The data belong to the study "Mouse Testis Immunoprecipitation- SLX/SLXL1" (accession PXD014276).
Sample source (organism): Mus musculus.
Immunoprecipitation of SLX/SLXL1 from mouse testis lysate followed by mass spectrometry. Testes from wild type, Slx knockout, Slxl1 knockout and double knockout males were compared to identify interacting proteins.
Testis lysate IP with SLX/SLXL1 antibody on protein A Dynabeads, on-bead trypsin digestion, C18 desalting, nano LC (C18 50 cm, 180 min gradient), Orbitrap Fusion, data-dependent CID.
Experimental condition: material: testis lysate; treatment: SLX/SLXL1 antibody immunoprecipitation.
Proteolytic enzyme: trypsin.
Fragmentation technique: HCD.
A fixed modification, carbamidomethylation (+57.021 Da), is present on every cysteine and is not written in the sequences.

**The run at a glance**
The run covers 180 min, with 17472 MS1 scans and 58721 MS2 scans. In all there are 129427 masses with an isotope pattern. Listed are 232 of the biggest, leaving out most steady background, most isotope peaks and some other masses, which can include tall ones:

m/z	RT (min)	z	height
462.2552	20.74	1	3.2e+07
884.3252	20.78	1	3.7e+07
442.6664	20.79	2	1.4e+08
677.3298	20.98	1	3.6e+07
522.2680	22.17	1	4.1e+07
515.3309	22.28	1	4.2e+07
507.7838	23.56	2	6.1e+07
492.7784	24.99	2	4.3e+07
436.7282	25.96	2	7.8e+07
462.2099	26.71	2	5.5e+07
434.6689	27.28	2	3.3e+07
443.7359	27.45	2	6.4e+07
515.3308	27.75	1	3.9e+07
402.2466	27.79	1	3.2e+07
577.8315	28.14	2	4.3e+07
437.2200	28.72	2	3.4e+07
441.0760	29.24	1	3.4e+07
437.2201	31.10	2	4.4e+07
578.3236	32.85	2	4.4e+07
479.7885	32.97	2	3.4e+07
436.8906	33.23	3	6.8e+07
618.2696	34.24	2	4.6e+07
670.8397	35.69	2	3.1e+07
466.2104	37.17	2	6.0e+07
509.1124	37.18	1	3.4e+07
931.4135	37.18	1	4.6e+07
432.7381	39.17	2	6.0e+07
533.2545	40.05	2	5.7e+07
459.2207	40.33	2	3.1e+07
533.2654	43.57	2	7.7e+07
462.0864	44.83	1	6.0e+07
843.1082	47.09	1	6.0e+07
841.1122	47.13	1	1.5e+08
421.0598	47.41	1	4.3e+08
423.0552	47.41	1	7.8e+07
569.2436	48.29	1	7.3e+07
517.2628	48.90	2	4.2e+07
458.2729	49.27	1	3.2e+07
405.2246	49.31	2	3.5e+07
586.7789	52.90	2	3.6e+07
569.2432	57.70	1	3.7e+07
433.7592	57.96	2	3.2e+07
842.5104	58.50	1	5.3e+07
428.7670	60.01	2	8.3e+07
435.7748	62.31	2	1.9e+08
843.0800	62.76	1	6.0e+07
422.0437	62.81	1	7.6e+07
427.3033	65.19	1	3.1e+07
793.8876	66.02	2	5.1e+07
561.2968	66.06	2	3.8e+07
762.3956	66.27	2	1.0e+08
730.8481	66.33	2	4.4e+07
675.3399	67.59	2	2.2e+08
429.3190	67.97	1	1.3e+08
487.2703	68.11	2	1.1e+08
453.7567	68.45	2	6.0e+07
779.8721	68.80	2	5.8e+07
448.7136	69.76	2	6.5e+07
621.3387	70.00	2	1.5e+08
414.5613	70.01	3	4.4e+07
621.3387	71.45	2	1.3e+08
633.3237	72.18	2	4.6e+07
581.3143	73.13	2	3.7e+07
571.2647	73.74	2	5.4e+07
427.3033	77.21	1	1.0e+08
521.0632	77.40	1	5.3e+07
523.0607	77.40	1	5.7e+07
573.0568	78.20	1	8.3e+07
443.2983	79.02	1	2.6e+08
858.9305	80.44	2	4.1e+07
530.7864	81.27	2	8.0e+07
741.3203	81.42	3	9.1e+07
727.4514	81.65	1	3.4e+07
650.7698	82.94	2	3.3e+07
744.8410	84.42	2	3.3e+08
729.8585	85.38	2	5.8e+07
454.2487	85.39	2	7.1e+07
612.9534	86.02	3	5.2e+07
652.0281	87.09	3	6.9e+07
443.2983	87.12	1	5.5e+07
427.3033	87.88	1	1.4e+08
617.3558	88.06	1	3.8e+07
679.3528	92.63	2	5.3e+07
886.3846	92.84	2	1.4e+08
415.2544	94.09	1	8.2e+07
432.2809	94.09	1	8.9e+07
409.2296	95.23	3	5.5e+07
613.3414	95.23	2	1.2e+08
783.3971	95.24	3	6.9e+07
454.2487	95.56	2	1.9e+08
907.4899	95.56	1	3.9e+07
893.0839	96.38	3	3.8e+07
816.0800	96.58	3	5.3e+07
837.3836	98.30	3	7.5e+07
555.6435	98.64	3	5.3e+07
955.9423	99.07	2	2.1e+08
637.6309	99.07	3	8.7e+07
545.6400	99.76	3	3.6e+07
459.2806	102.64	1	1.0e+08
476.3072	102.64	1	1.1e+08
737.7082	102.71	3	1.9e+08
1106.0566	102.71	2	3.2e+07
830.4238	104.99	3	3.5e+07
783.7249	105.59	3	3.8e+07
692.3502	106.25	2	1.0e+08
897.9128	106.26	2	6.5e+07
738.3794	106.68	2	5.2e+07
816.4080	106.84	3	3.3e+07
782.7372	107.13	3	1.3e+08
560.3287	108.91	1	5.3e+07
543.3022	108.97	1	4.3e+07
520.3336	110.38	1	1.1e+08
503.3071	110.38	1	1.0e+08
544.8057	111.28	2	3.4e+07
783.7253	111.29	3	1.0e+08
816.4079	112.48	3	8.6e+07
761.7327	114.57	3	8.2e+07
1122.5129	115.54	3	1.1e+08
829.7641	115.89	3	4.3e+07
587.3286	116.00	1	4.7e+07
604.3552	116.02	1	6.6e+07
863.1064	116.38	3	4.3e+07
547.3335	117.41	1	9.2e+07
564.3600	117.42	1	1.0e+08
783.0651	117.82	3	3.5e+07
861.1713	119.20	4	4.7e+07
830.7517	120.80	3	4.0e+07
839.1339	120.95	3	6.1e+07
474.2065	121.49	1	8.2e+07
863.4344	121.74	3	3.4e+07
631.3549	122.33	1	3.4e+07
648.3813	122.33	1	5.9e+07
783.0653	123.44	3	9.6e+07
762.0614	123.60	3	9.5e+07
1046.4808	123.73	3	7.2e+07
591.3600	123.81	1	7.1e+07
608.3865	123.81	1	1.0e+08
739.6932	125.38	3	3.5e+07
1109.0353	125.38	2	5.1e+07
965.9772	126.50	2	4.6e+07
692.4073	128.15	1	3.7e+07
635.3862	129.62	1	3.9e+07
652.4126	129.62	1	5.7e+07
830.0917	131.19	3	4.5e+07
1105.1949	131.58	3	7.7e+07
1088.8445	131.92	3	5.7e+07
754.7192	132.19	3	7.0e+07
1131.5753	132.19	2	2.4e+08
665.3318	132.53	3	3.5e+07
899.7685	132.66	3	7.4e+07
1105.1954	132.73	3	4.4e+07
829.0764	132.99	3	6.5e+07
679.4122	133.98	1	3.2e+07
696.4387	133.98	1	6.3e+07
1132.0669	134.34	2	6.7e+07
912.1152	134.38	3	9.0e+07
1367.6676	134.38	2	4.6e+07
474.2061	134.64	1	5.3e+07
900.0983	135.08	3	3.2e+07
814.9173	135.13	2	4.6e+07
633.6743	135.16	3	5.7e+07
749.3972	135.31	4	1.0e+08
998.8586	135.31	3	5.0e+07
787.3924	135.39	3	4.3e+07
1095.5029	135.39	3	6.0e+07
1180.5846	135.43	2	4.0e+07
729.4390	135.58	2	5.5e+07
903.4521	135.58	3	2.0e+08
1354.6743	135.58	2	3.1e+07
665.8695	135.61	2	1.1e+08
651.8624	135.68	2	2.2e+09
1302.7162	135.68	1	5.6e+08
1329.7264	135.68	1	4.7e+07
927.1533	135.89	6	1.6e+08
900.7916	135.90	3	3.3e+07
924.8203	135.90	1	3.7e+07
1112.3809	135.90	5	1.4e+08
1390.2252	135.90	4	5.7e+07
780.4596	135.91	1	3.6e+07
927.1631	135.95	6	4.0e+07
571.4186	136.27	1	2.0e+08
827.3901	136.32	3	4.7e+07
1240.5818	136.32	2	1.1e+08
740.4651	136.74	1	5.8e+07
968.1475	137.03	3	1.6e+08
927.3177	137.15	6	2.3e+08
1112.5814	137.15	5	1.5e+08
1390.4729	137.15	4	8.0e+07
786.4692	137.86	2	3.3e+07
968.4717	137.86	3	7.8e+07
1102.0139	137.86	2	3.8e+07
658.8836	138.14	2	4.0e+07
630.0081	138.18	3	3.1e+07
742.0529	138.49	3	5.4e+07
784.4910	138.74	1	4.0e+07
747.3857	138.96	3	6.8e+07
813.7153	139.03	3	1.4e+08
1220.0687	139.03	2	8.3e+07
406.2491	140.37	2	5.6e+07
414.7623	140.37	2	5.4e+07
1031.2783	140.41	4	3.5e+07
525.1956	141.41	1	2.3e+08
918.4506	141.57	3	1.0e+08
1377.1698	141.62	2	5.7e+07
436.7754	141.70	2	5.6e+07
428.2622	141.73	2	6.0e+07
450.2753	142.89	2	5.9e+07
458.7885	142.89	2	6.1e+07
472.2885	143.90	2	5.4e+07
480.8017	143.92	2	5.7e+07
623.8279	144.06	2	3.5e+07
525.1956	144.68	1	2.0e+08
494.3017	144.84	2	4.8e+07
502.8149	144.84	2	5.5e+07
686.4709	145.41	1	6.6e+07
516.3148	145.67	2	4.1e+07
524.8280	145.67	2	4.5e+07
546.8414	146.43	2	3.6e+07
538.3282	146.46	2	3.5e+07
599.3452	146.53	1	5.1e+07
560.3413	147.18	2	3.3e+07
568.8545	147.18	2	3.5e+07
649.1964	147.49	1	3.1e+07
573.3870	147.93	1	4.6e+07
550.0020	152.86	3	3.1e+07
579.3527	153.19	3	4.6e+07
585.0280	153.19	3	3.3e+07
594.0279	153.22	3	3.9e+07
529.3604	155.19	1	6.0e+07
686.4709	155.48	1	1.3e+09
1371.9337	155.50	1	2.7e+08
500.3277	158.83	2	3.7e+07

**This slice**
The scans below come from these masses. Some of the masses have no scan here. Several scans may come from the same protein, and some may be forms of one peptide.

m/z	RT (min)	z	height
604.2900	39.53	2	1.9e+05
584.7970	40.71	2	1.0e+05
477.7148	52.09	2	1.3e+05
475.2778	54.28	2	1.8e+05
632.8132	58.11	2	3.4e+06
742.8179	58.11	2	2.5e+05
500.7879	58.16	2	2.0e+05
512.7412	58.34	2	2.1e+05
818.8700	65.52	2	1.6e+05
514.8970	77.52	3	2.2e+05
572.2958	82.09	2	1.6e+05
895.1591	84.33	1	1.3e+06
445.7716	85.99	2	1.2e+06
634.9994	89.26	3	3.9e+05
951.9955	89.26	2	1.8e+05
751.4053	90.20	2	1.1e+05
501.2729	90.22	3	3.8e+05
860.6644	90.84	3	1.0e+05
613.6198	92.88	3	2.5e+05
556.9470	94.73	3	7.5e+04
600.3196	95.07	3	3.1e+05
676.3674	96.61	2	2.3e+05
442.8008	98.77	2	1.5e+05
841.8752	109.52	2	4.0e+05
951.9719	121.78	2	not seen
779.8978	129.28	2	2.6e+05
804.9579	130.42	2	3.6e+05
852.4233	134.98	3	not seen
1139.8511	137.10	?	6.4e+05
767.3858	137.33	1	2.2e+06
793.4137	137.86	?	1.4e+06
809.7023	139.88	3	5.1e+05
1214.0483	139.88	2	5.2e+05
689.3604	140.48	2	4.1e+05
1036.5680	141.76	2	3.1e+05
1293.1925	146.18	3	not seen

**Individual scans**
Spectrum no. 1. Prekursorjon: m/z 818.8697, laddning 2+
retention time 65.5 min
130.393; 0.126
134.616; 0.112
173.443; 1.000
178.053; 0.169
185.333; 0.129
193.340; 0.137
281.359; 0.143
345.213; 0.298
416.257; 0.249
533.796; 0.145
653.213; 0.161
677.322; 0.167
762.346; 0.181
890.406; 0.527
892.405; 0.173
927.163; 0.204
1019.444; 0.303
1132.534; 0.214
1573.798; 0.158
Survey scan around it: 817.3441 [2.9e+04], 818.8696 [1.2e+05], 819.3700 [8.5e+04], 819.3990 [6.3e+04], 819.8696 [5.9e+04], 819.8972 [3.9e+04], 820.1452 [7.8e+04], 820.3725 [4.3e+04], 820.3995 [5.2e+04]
Peptide call: SGSLCLEGACGEAPTK
Match probability: 90%
Could also be: none close
Protein: Coiled-coil domain containing 185 (Ccdc185, Q3V118)
Annotated peaks: 890.406 (y9), 1019.444 (y10), 345.213 (y3), 416.257 (y4), 1132.534 (y11), 762.346 (y7)

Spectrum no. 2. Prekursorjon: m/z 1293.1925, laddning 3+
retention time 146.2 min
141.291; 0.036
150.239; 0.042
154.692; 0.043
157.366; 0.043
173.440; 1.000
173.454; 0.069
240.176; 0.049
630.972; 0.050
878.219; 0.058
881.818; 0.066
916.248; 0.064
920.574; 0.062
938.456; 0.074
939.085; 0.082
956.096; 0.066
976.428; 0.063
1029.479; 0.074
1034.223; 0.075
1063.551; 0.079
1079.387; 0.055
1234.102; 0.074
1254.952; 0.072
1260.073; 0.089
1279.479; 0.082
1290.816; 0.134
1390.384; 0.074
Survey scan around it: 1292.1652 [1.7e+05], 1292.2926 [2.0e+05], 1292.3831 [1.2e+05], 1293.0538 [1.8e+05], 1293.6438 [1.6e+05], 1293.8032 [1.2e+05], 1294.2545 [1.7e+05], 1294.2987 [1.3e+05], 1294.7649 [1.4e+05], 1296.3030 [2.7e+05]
Peptide call: unidentified

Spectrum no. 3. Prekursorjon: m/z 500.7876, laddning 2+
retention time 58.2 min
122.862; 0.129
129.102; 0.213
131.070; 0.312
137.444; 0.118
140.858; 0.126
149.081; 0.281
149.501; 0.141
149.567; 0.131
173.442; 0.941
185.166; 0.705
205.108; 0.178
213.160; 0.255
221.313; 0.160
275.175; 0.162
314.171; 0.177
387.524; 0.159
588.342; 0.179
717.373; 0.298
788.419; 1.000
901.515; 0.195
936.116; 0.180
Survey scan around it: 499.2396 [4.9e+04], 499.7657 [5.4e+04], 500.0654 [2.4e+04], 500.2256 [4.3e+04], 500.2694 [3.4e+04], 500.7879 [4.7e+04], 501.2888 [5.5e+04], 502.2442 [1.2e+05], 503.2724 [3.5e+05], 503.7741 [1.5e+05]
Peptide call: VLAELAEQK
Match probability: 99%
Could also be: none close
Protein: Coiled-coil domain containing 185 (Ccdc185, Q3V118)
Annotated peaks: 788.419 (y7), 185.166 (a2), 717.373 (y6), 213.160 (b2), 129.102 (y1-H2O), 901.515 (y8), 588.342 (y5), 314.171 (LAE internal), 275.175 (y2)

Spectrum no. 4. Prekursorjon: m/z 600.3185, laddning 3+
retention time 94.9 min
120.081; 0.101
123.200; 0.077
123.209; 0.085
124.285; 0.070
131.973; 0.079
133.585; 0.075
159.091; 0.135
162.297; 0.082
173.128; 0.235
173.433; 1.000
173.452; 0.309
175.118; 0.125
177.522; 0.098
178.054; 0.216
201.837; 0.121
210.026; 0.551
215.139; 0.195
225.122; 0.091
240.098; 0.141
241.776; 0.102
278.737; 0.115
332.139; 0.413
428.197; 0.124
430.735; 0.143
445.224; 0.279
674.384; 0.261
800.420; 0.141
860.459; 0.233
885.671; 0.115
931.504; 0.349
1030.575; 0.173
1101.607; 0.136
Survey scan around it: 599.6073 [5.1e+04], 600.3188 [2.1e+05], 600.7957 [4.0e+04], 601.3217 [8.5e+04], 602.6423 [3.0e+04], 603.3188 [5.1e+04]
Peptide call: ELQQQAAVAWEELKR
Match probability: 90%
Could also be: none close
Protein: Coiled-coil domain containing 185 (Ccdc185, Q3V118)
Annotated peaks: 931.504 (y7), 674.384 (y5), 860.459 (y6), 215.139 (a2), 1030.575 (y8), 430.735 (y6^2), 1101.607 (y9), 159.091 (imm W), 175.118 (y1), 225.122 (b2-H2O)

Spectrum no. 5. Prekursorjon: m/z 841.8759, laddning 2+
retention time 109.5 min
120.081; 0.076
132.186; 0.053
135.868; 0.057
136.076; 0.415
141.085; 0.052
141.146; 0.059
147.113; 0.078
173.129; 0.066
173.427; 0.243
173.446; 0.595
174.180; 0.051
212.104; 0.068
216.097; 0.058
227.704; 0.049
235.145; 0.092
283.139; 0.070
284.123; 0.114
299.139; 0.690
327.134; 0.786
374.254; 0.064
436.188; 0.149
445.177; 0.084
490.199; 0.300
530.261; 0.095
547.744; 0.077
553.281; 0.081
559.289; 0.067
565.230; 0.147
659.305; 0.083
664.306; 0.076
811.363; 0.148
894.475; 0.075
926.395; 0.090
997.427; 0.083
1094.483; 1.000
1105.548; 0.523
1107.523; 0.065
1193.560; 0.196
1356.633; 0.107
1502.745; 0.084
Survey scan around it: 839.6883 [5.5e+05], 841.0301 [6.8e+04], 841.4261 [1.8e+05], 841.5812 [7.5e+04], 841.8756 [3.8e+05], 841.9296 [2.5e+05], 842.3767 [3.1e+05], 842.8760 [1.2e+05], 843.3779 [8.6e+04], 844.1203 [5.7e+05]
Peptide call: YYYVPADFVECEK
Match probability: 99%
Could also be: none close
Protein: Phosphorylase b kinase regulatory subunit beta (Phkb, Q7TSH2)
Annotated peaks: 1094.483 (y9), 327.134 (b2), 299.139 (a2), 136.076 (imm Y), 490.199 (b3), 1193.560 (y10), 436.188 (y3), 811.363 (y6), 565.230 (y4), 284.123 (PAD internal), 1356.633 (y11), 530.261 (PADFV internal), 926.395 (y7), 997.427 (y8), 659.305 (PADFVE internal), 147.113 (y1), 547.744 (y9^2), 120.081 (imm F), 664.306 (y5)

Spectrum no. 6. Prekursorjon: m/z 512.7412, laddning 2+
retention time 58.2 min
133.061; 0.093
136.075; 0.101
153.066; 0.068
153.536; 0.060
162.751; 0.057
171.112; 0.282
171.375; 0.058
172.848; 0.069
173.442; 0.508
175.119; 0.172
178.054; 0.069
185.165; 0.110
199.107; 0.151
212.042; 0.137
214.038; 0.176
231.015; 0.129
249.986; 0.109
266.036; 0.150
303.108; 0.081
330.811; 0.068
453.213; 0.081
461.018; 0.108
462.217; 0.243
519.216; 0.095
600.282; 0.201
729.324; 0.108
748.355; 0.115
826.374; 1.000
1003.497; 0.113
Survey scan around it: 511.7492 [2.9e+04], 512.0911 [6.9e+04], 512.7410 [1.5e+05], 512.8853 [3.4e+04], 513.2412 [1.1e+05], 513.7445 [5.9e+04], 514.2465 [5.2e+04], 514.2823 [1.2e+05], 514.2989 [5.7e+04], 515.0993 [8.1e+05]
Peptide call: TPPEFYDR
Match probability: 99%
Could also be: none close
Protein: Phosphorylase b kinase regulatory subunit beta (Phkb, Q7TSH2)
Annotated peaks: 826.374 (y6), 171.112 (a2), 462.217 (y7^2), 600.282 (y4), 175.119 (y1), 199.107 (b2), 729.324 (y5), 136.075 (imm Y), 453.213 (y3)

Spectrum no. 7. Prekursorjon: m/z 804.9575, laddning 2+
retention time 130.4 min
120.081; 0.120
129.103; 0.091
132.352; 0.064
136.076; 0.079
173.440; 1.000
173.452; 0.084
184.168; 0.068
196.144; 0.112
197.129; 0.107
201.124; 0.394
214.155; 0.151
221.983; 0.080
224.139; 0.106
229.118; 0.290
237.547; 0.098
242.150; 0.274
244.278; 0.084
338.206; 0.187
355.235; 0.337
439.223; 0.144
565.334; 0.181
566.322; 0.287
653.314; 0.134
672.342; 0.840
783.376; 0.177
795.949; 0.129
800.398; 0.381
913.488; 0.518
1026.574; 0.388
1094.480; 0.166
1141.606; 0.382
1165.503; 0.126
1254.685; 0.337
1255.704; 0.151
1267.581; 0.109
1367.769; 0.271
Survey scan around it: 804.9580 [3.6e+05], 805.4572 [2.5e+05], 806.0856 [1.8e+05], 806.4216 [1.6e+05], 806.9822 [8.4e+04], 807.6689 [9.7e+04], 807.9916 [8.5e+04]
Peptide call: QLLLDILQPQQSGR
Match probability: 99%
Could also be: none close
Protein: Phosphorylase b kinase regulatory subunit beta (Phkb, Q7TSH2)
Annotated peaks: 672.342 (y6), 913.488 (y8), 201.124 (LD-CO internal), 1026.574 (y9), 1141.606 (y10), 800.398 (y7), 355.235 (b3), 1254.685 (y11), 229.118 (LD internal), 566.322 (b5-NH3), 242.150 (b2), 1367.769 (y12), 338.206 (b3-NH3), 565.334 (b5-H2O), 783.376 (y7-NH3), 214.155 (a2), 795.949 (prec-H2O^2), 224.139 (b2-H2O)

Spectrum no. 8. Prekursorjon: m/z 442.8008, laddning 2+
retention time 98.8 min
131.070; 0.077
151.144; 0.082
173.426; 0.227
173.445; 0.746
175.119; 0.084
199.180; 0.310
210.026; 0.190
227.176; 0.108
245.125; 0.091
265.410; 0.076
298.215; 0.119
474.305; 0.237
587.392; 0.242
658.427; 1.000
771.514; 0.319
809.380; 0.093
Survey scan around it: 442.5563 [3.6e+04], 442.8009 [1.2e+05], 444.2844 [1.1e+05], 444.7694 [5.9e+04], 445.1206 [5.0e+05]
Peptide call: ILALVLSR
Match probability: 99%
Could also be: none close
Protein: Coiled-coil domain containing 185 (Ccdc185, Q3V118)
Annotated peaks: 658.427 (y6), 771.514 (y7), 199.180 (a2), 587.392 (y5), 474.305 (y4), 298.215 (b3), 227.176 (b2), 245.125 (y2-NH3), 175.119 (y1)

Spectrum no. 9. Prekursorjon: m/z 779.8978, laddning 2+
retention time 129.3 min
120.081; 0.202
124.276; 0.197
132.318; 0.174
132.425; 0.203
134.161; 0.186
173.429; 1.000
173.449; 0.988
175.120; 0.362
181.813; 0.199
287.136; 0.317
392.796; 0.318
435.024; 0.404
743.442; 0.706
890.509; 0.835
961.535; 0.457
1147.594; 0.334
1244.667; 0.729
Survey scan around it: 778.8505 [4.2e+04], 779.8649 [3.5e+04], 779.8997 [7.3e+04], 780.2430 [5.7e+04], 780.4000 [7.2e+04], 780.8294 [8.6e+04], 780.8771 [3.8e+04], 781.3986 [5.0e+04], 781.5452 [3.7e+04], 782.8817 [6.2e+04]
Peptide call: (ac)-ANSPDAAFSSPALLR
Match probability: 90%
Could also be: none close
Protein: Phosphorylase b kinase regulatory subunit beta (Phkb, Q7TSH2)
Annotated peaks: 890.509 (y8), 1244.667 (y12), 743.442 (y7), 961.535 (y9), 175.120 (y1), 1147.594 (y11), 287.136 (a3), 120.081 (imm F)

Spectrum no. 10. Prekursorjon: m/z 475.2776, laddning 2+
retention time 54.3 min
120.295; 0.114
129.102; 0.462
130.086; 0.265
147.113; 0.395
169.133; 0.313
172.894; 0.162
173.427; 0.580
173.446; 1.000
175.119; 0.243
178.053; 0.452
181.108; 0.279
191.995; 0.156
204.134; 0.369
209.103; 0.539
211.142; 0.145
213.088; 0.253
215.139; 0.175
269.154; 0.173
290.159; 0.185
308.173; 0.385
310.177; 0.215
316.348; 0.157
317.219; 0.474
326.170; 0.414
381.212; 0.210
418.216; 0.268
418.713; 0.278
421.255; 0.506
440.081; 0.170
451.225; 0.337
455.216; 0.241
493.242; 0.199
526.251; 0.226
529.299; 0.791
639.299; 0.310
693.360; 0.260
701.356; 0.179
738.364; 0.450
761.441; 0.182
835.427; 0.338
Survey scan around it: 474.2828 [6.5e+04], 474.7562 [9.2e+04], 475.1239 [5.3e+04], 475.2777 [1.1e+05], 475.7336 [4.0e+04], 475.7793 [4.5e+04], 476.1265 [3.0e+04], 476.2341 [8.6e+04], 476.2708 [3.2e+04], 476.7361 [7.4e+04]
Peptide call: HAVIPDLGK
Match probability: 99%
Could also be: none close
Protein: Disintegrin and metalloproteinase domain-containing protein 5 (Adam5, Q3TTE0)
Annotated peaks: 529.299 (y5), 209.103 (b2), 421.255 (b4), 317.219 (y3), 129.102 (y1-H2O), 326.170 (IPD internal), 147.113 (y1), 308.173 (b3), 204.134 (y2), 181.108 (a2), 130.086 (y1-NH3), 290.159 (b3-H2O)

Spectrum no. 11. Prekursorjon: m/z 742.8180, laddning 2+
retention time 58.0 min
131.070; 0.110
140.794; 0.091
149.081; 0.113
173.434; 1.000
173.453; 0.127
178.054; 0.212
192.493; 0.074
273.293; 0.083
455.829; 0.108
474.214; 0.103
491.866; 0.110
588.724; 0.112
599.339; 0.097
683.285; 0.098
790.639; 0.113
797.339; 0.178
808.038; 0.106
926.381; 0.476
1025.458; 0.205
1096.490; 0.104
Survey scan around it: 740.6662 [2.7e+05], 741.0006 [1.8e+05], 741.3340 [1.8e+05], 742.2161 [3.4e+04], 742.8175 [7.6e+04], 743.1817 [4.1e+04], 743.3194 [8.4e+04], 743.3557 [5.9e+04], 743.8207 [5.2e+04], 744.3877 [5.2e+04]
Peptide call: MEQAVENFNCSR
Match probability: 90%
Could also be: none close
Protein: ATPase family AAA domain-containing protein 2 (Atad2, Q8CDM1)
Annotated peaks: 926.381 (y7), 1025.458 (y8), 797.339 (y6), 1096.490 (y9), 683.285 (y5)

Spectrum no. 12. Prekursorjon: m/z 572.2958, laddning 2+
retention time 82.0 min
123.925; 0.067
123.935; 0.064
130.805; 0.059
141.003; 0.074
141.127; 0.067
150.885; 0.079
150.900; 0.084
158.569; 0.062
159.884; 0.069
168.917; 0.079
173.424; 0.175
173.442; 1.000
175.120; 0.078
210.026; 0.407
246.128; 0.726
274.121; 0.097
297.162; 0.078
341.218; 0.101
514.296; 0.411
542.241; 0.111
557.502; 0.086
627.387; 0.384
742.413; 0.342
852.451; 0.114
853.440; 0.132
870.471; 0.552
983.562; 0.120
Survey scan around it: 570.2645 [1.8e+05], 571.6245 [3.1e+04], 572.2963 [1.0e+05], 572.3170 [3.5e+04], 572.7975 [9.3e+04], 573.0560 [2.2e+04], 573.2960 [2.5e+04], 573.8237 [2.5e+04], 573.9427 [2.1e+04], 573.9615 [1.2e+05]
Peptide call: CLQDLPLER
Match probability: 99%
Could also be: none close
Protein: Disintegrin and metalloproteinase domain-containing protein 5 (Adam5, Q3TTE0)
Annotated peaks: 246.128 (a2), 870.471 (y7), 514.296 (y4), 627.387 (y5), 742.413 (y6), 853.440 (y7-NH3), 983.562 (y8), 852.451 (y7-H2O), 274.121 (b2), 175.120 (y1)

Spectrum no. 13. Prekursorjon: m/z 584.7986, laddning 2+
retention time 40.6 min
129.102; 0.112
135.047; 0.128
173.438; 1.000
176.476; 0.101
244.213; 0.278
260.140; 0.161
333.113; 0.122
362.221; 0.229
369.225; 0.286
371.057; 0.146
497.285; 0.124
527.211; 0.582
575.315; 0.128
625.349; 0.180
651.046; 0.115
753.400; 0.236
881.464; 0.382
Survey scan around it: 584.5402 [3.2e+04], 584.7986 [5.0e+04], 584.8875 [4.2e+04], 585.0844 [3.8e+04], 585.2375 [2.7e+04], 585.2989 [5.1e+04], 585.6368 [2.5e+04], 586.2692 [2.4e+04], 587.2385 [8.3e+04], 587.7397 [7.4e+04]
Peptide call: TWQQQQPPR
Match probability: 99%
Could also be: none close
Protein: Coiled-coil domain containing 185 (Ccdc185, Q3V118)
Annotated peaks: 881.464 (y7), 369.225 (y3), 753.400 (y6), 625.349 (y5), 260.140 (a2), 497.285 (y4)

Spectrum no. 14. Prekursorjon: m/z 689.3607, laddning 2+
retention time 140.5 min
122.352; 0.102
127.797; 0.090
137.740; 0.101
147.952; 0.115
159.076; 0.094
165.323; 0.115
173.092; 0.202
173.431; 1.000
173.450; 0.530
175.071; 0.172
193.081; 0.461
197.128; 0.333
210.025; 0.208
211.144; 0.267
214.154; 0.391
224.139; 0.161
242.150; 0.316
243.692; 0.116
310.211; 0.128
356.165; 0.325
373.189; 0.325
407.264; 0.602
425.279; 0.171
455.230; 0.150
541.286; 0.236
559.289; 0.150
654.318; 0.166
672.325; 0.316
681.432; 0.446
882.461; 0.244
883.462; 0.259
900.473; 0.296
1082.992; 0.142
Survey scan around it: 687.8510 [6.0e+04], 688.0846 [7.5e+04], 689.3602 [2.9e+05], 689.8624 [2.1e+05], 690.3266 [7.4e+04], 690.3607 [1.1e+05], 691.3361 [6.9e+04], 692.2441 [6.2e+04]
Peptide call: QLMVSMPLLTASS
Match probability: 90%
Could also be: none close
Protein: PIH1 domain-containing protein 1 (Pih1d1, Q9CQJ2)
Annotated peaks: 193.081 (y2), 214.154 (a2), 356.165 (b3-NH3), 373.189 (b3), 672.325 (b6-H2O), 242.150 (b2), 900.473 (b8), 211.144 (PL internal), 883.462 (b8-H2O iso1), 882.461 (b8-H2O), 173.092 (TA internal), 175.071 (y2-H2O), 224.139 (b2-H2O), 455.230 (b4-NH3), 559.289 (b5), 159.076 (AS internal)

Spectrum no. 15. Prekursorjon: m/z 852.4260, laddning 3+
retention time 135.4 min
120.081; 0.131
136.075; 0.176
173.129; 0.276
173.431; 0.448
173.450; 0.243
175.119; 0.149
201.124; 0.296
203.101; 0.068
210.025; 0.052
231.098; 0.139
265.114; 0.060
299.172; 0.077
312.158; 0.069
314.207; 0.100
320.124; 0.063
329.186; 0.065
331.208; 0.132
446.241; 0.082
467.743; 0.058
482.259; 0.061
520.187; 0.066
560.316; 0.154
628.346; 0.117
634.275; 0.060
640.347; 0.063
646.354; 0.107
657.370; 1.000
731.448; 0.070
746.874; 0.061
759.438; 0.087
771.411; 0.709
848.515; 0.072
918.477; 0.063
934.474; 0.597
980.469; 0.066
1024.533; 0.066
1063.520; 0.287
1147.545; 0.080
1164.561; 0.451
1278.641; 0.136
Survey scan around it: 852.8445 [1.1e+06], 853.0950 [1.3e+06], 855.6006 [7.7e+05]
Peptide call: TVLANFLTESSDITEYNPTQGVR
Match probability: 99%
Could also be: none close
Protein: Intraflagellar transport protein 22 homolog (Ift22, Q9DAI2)
Annotated peaks: 657.370 (y6), 771.411 (y7), 934.474 (y8), 1164.561 (y10), 201.124 (b2), 1063.520 (y9), 173.129 (a2), 136.075 (imm Y), 560.316 (y5), 175.119 (y1), 231.098 (TE internal), 1278.641 (b12), 331.208 (y3), 120.081 (imm F), 628.346 (b6-H2O), 646.354 (b6), 314.207 (b3), 759.438 (b7), 446.241 (LANF internal), 1147.545 (y10-NH3), 299.172 (LAN internal), 731.448 (a7), 203.101 (TE-CO internal), 329.186 (y6^2), 640.347 (y6-NH3), 482.259 (b5-NH3), 467.743 (y8^2)

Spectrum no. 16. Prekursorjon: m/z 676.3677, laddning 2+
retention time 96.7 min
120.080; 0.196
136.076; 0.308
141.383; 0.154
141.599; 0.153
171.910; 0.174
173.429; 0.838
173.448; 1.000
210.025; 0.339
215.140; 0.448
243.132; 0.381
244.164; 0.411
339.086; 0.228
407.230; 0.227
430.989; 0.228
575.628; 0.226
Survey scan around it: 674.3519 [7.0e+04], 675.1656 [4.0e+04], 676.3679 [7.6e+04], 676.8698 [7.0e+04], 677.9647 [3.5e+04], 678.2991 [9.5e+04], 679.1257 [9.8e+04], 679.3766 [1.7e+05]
Peptide call: LEYNAAVALYPK
Match probability: 90%
Could also be: none close
Protein: Disintegrin and metalloproteinase domain-containing protein 5 (Adam5, Q3TTE0)
Annotated peaks: 215.140 (a2), 244.164 (y2), 243.132 (b2), 136.076 (imm Y), 407.230 (y3)

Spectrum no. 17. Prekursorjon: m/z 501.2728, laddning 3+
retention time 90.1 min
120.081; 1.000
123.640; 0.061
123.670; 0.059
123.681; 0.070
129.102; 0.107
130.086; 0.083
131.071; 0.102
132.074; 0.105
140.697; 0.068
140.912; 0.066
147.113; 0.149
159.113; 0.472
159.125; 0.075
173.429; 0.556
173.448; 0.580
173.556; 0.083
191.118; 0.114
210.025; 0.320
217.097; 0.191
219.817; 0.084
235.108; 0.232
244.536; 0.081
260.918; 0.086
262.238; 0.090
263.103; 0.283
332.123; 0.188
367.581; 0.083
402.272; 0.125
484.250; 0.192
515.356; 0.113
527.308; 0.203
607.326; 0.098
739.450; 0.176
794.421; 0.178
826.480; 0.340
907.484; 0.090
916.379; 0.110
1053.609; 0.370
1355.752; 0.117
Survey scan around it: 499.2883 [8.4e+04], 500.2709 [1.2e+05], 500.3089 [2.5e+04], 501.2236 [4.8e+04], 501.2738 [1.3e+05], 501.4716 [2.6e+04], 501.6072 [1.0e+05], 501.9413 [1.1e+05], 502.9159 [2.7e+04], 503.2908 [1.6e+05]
Peptide call: FDSVGGLSSHIAALK
Match probability: 99%
Could also be: none close
Protein: ATPase family AAA domain-containing protein 2 (Atad2, Q8CDM1)
Annotated peaks: 120.081 (imm F), 1053.609 (y11), 826.480 (y8), 263.103 (b2), 235.108 (a2), 527.308 (y11^2), 332.123 (b3-H2O), 739.450 (y7), 147.113 (y1), 402.272 (y4), 515.356 (y5), 129.102 (y1-H2O), 130.086 (y1-NH3)

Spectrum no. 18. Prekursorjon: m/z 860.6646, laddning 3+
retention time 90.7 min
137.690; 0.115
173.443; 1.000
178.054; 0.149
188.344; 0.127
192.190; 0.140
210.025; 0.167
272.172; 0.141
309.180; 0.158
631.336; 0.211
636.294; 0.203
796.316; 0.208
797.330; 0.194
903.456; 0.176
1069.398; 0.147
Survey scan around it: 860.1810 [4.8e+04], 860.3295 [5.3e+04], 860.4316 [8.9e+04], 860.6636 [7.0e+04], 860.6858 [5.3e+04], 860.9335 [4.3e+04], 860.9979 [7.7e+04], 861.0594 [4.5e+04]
Peptide call: VCGPSSSFGEEDEEDSACGFCPR picked at isotope +1
Match probability: 60%
Could also be: none close
Protein: DDHD domain containing 1 (Ddhd1, F8WIJ5), if the peptide is right
Annotated peaks: 796.316 (y6), 636.294 (y5), 1069.398 (y9), 272.172 (y2)

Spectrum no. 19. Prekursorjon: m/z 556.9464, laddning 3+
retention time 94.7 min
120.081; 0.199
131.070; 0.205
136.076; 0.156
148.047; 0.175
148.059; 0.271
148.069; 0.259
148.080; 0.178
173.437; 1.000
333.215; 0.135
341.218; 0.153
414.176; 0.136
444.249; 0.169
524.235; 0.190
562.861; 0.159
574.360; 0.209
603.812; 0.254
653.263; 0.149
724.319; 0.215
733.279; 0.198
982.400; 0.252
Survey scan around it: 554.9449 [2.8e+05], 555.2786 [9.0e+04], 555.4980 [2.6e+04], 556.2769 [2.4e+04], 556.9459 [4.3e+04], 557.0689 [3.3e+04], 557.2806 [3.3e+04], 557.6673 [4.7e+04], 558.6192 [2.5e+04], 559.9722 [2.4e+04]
Peptide call: WHAEEAEELLQVSK
Match probability: 90%
Could also be: none close
Protein: Coiled-coil domain containing 185 (Ccdc185, Q3V118)
Annotated peaks: 982.400 (b8), 724.319 (b6), 574.360 (y5), 524.235 (b4), 444.249 (y4-NH3), 653.263 (b5), 333.215 (y3)

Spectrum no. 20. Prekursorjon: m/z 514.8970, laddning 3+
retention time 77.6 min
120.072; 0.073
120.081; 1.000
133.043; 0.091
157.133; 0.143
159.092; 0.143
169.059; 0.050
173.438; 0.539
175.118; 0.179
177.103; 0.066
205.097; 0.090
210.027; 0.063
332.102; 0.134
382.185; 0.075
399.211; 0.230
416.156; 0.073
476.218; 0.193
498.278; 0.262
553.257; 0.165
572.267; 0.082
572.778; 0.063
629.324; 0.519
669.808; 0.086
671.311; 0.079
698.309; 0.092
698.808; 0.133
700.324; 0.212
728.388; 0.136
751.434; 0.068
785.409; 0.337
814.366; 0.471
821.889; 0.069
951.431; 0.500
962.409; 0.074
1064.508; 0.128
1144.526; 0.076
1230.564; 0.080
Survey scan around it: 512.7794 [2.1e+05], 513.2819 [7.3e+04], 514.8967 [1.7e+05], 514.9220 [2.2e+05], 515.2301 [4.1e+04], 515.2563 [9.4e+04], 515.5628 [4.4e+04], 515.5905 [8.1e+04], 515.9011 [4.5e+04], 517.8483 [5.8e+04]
Peptide call: FGNCIHNFCAFR
Match probability: 99%
Could also be: none close
Protein: Disintegrin and metalloproteinase domain-containing protein 5 (Adam5, Q3TTE0)
Annotated peaks: 120.081 (imm F), 951.431 (y7), 814.366 (y6), 700.324 (y5), 476.218 (y7^2), 175.118 (y1), 553.257 (y4), 332.102 (GNC internal), 698.808 (y11^2 iso1), 1064.508 (y8), 698.309 (y11^2), 133.043 (imm C(cam)), 205.097 (b2), 669.808 (y10^2), 177.103 (a2)

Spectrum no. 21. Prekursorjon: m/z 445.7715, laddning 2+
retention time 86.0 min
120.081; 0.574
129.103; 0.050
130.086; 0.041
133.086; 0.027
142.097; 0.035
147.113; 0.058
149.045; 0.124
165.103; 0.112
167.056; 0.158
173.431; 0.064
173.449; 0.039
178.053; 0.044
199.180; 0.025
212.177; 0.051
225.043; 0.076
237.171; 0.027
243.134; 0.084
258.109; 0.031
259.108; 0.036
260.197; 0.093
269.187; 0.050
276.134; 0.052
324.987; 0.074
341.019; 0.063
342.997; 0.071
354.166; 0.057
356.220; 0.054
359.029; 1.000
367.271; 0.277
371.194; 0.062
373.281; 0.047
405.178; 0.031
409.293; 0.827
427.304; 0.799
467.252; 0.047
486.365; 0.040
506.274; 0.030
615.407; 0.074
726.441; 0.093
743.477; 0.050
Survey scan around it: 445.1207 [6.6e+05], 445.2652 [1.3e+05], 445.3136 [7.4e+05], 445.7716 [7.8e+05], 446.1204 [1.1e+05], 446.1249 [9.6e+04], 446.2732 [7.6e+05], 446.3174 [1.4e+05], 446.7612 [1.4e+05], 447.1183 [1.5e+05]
Peptide call: FQELLLK
Match probability: 99%
Could also be: none close
Protein: PIH1 domain-containing protein 1 (Pih1d1, Q9CQJ2)
Annotated peaks: 120.081 (imm F), 726.441 (y6-NH3), 260.197 (y2), 615.407 (y5), 371.194 (QEL internal), 147.113 (y1), 356.220 (ELL internal), 276.134 (b2), 129.103 (y1-H2O), 373.281 (y3), 130.086 (y1-NH3), 486.365 (y4), 259.108 (b2-NH3), 405.178 (b3)

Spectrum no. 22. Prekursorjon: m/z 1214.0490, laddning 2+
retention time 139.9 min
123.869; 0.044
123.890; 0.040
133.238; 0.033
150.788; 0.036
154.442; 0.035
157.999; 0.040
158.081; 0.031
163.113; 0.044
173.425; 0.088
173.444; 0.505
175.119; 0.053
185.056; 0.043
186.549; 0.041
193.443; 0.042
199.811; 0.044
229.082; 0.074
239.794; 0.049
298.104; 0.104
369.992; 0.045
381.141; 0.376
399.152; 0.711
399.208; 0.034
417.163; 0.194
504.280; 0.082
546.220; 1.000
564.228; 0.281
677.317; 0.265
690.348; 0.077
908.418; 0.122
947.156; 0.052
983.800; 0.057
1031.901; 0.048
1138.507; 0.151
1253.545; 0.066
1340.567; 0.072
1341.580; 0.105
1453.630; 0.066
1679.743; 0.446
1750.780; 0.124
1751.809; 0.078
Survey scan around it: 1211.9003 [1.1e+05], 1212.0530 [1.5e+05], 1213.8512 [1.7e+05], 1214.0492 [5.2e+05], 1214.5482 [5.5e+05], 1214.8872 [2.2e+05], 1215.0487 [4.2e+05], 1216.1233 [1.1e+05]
Peptide call: (ac)-ADSTFLAPELSDTESMGEETVR
Match probability: 99%
Could also be: none close
Protein: PIH1 domain-containing protein 1 (Pih1d1, Q9CQJ2)
Annotated peaks: 546.220 (b5-H2O), 399.152 (b4-H2O), 1679.743 (y15), 564.228 (b5), 677.317 (b6), 417.163 (b4), 1138.507 (y10), 1750.780 (y16), 908.418 (y8), 1341.580 (y12 iso1), 298.104 (b3-H2O), 504.280 (y4), 690.348 (y6), 229.082 (b2), 1340.567 (y12), 1453.630 (y13), 1253.545 (y11), 175.119 (y1)

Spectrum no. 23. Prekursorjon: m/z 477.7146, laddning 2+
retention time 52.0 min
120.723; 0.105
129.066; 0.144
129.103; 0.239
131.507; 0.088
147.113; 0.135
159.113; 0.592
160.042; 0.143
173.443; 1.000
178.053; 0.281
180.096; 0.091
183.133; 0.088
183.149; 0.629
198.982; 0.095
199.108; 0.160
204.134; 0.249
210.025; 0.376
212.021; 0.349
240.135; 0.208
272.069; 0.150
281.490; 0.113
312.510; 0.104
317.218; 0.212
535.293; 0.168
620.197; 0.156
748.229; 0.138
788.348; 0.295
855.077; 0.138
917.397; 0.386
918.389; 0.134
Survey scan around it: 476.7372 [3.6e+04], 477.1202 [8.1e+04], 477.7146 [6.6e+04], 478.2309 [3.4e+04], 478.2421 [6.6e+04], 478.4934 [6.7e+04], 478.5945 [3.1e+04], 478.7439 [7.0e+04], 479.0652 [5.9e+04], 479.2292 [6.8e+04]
Peptide call: QCMSMLGK
Match probability: 99%
Could also be: none close
Protein: Disintegrin and metalloproteinase domain-containing protein 5 (Adam5, Q3TTE0)
Annotated peaks: 204.134 (y2), 129.103 (y1-H2O), 317.218 (y3), 535.293 (y5), 620.197 (b5-H2O), 272.069 (b2-NH3), 147.113 (y1)

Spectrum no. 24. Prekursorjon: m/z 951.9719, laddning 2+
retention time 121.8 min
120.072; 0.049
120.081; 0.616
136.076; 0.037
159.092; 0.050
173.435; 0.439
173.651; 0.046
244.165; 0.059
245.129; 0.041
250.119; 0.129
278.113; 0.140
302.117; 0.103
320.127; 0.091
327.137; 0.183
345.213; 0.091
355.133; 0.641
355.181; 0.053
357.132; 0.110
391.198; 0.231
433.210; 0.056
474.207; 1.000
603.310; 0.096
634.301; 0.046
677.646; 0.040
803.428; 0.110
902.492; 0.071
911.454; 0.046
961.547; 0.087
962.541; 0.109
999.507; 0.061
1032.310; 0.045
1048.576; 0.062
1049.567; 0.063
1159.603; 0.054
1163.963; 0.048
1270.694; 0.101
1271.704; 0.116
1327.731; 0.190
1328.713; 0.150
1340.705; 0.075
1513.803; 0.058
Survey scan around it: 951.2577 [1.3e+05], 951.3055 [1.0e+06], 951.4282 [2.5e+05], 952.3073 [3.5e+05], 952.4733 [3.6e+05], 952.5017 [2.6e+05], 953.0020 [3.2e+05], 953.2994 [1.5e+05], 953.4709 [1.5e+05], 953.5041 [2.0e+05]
Peptide call: STMLMYQSPTTGLFPTK
Match probability: 90%
Could also be: none close
Protein: Phosphorylase b kinase regulatory subunit beta (Phkb, Q7TSH2)
Annotated peaks: 120.081 (imm F), 302.117 (b3-H2O), 345.213 (y3), 320.127 (b3), 961.547 (y9), 1048.576 (y10), 433.210 (b4), 1159.603 (y11-NH3), 136.076 (imm Y)

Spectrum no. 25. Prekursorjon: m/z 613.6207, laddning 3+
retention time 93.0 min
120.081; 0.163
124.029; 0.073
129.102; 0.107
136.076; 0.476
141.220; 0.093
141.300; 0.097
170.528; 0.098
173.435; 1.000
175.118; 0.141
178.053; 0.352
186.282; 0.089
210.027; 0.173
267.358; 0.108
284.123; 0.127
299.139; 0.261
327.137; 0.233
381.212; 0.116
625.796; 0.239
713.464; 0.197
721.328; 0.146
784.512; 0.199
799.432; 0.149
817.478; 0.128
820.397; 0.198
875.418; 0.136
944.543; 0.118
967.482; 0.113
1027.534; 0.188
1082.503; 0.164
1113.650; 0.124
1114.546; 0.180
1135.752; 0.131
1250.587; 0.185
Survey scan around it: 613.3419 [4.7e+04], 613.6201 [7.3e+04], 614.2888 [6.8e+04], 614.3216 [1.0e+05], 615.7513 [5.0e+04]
Compared with scan 5, this peptide measures about 156.10 Da heavier. The peaks in common include that scan's b2. Shifted by that mass: that scan's y4 to 721.328 (y5 here), y5 to 820.397 (y6 here), y6 to 967.482 (y7 here), y7 to 1082.503 (y8 here), y9 to 1250.587 (y10 here).
Peptide call: YYYVPADFVECEKR
Match probability: 99%
Could also be: none close
Protein: Phosphorylase b kinase regulatory subunit beta (Phkb, Q7TSH2)
Annotated peaks: 136.076 (imm Y), 299.139 (a2), 625.796 (y10^2), 327.137 (b2), 820.397 (y6), 1250.587 (y10), 1082.503 (y8), 120.081 (imm F), 721.328 (y5), 175.118 (y1), 284.123 (PAD internal), 967.482 (y7)

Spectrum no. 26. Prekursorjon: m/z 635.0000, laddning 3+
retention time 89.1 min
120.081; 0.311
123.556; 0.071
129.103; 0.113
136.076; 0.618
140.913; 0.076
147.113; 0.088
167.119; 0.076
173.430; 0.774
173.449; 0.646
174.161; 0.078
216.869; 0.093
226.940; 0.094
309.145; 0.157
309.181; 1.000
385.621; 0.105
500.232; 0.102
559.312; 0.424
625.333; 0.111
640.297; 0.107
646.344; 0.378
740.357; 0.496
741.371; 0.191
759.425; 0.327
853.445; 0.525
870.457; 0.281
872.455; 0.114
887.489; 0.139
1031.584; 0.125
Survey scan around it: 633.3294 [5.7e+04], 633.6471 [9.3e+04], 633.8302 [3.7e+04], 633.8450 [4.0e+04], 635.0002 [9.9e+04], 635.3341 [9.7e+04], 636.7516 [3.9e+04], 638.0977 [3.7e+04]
Peptide call: GGDKPAVDLYQLSPSEVK
Match probability: 90%
Could also be: none close
Protein: Phosphorylase b kinase regulatory subunit beta (Phkb, Q7TSH2)
Annotated peaks: 136.076 (imm Y), 853.445 (b9), 740.357 (b8), 559.312 (y5), 646.344 (y6), 759.425 (y7), 870.457 (y8-NH3), 887.489 (y8), 129.103 (y1-H2O), 625.333 (b7), 147.113 (y1)

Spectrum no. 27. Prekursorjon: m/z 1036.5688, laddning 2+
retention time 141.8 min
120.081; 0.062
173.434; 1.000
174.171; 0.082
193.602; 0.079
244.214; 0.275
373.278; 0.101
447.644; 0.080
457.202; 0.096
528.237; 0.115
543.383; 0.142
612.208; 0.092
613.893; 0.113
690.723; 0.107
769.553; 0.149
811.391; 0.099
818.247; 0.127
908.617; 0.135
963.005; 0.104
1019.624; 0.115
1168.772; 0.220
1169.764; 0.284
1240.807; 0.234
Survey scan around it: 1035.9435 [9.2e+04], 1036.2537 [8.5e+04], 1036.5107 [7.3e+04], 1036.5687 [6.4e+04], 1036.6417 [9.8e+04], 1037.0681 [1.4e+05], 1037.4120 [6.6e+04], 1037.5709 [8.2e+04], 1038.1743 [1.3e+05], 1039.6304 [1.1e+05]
Peptide call: LNDCGCLAGQTILLGILLK
Match probability: 60%
Could also be: none close
Protein: Phosphorylase b kinase regulatory subunit beta (Phkb, Q7TSH2), if the peptide is right
Annotated peaks: 1168.772 (y11), 769.553 (y7), 543.383 (y5), 373.278 (y3)

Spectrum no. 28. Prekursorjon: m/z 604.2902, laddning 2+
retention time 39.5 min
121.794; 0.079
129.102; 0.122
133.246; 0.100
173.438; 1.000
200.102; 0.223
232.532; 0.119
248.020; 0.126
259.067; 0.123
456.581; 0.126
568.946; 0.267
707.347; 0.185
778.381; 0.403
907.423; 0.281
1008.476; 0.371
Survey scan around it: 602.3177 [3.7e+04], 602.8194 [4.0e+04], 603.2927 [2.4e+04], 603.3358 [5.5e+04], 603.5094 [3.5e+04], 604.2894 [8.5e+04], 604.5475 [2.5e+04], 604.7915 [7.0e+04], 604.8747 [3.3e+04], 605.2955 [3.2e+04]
Peptide call: AQTEAEQFQR
Match probability: 90%
Could also be: none close
Protein: Coiled-coil domain containing 185 (Ccdc185, Q3V118)
Annotated peaks: 778.381 (y6), 1008.476 (y8), 907.423 (y7), 200.102 (b2), 707.347 (y5)

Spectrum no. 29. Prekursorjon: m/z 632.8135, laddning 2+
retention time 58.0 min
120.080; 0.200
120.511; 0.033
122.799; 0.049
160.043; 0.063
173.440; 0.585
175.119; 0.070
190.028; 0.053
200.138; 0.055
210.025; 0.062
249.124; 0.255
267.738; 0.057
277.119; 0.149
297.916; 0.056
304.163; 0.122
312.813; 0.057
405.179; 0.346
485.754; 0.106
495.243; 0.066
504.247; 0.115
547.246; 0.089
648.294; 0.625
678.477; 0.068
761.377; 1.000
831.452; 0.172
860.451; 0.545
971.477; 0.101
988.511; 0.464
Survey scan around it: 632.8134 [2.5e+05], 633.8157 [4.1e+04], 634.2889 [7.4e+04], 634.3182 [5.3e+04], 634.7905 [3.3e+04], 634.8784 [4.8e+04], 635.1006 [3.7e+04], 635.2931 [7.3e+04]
Peptide call: EFQDKVDLDR
Match probability: 45%
Could also be: none close
Protein: Phosphorylase b kinase regulatory subunit beta (Phkb, Q7TSH2), if the peptide is right
Annotated peaks: 648.294 (b5), 860.451 (y7), 988.511 (y8), 405.179 (b3), 249.124 (a2), 120.080 (imm F), 277.119 (b2), 485.754 (y8-H2O^2), 971.477 (y8-NH3), 175.119 (y1)

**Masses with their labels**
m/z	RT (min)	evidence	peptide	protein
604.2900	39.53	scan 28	AQTEAEQFQR	Ccdc185
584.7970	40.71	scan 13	TWQQQQPPR	Ccdc185
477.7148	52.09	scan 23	QCMSMLGK	Adam5
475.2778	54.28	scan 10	HAVIPDLGK	Adam5
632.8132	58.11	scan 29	EFQDKVDLDR (only a guess)	Phkb, if the peptide is right
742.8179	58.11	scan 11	MEQAVENFNCSR	Atad2
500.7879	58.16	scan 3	VLAELAEQK	Ccdc185
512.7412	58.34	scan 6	TPPEFYDR	Phkb
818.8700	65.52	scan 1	SGSLCLEGACGEAPTK	Ccdc185
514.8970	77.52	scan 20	FGNCIHNFCAFR	Adam5
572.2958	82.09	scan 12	CLQDLPLER	Adam5
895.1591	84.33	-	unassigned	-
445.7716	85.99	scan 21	FQELLLK	Pih1d1
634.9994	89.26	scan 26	GGDKPAVDLYQLSPSEVK	Phkb
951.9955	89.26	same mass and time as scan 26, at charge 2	GGDKPAVDLYQLSPSEVK	Phkb
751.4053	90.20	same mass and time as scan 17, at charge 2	FDSVGGLSSHIAALK	Atad2
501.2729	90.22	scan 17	FDSVGGLSSHIAALK	Atad2
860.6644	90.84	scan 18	VCGPSSSFGEEDEEDSACGFCPR picked at isotope +1 (uncertain)	Ddhd1, if the peptide is right
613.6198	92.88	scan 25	YYYVPADFVECEKR	Phkb
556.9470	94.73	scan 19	WHAEEAEELLQVSK	Ccdc185
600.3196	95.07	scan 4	ELQQQAAVAWEELKR	Ccdc185
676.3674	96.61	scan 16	LEYNAAVALYPK	Adam5
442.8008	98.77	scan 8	ILALVLSR	Ccdc185
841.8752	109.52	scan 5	YYYVPADFVECEK	Phkb
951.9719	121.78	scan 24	STMLMYQSPTTGLFPTK	Phkb
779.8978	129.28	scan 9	(ac)-ANSPDAAFSSPALLR	Phkb
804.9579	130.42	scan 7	QLLLDILQPQQSGR	Phkb
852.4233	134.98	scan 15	TVLANFLTESSDITEYNPTQGVR	Ift22
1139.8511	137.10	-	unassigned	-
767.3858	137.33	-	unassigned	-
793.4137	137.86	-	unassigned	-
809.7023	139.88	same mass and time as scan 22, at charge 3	(ac)-ADSTFLAPELSDTESMGEETVR	Pih1d1
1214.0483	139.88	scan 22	(ac)-ADSTFLAPELSDTESMGEETVR	Pih1d1
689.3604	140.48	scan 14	QLMVSMPLLTASS	Pih1d1
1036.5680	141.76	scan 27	LNDCGCLAGQTILLGILLK (uncertain)	Phkb, if the peptide is right
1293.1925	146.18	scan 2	unassigned	-

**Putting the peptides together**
- Scans 1, 3, 4, 8, 13, 19 and 28: 7 peptides of Coiled-coil domain containing 185 (Ccdc185, Q3V118). These scans cover residues 96-111, 115-123, 247-254, 263-277, 482-491, 494-507 and 509-517 of its 621 residues.
- Scans 5, 6, 7, 9, 24, 25 and 26: 7 peptides of Phosphorylase b kinase regulatory subunit beta (Phkb, Q7TSH2). These scans cover residues 2-16, 50-66, 401-414, 883-914 and 929-936 of its 1085 residues. Scans 27 and 29 may belong here too.
- Scans 10, 12, 16, 20 and 23: 5 peptides of Disintegrin and metalloproteinase domain-containing protein 5 (Adam5, Q3TTE0). These scans cover residues 148-156, 293-304, 373-381, 498-505 and 525-536 of its 751 residues.
- Scans 11 and 17: 2 peptides of ATPase family AAA domain-containing protein 2 (Atad2, Q8CDM1). These scans cover residues 80-94 and 1028-1039 of its 1040 residues.
- Scans 14, 21 and 22: 3 peptides of PIH1 domain-containing protein 1 (Pih1d1, Q9CQJ2). These scans cover residues 2-30 and 278-290 of its 290 residues.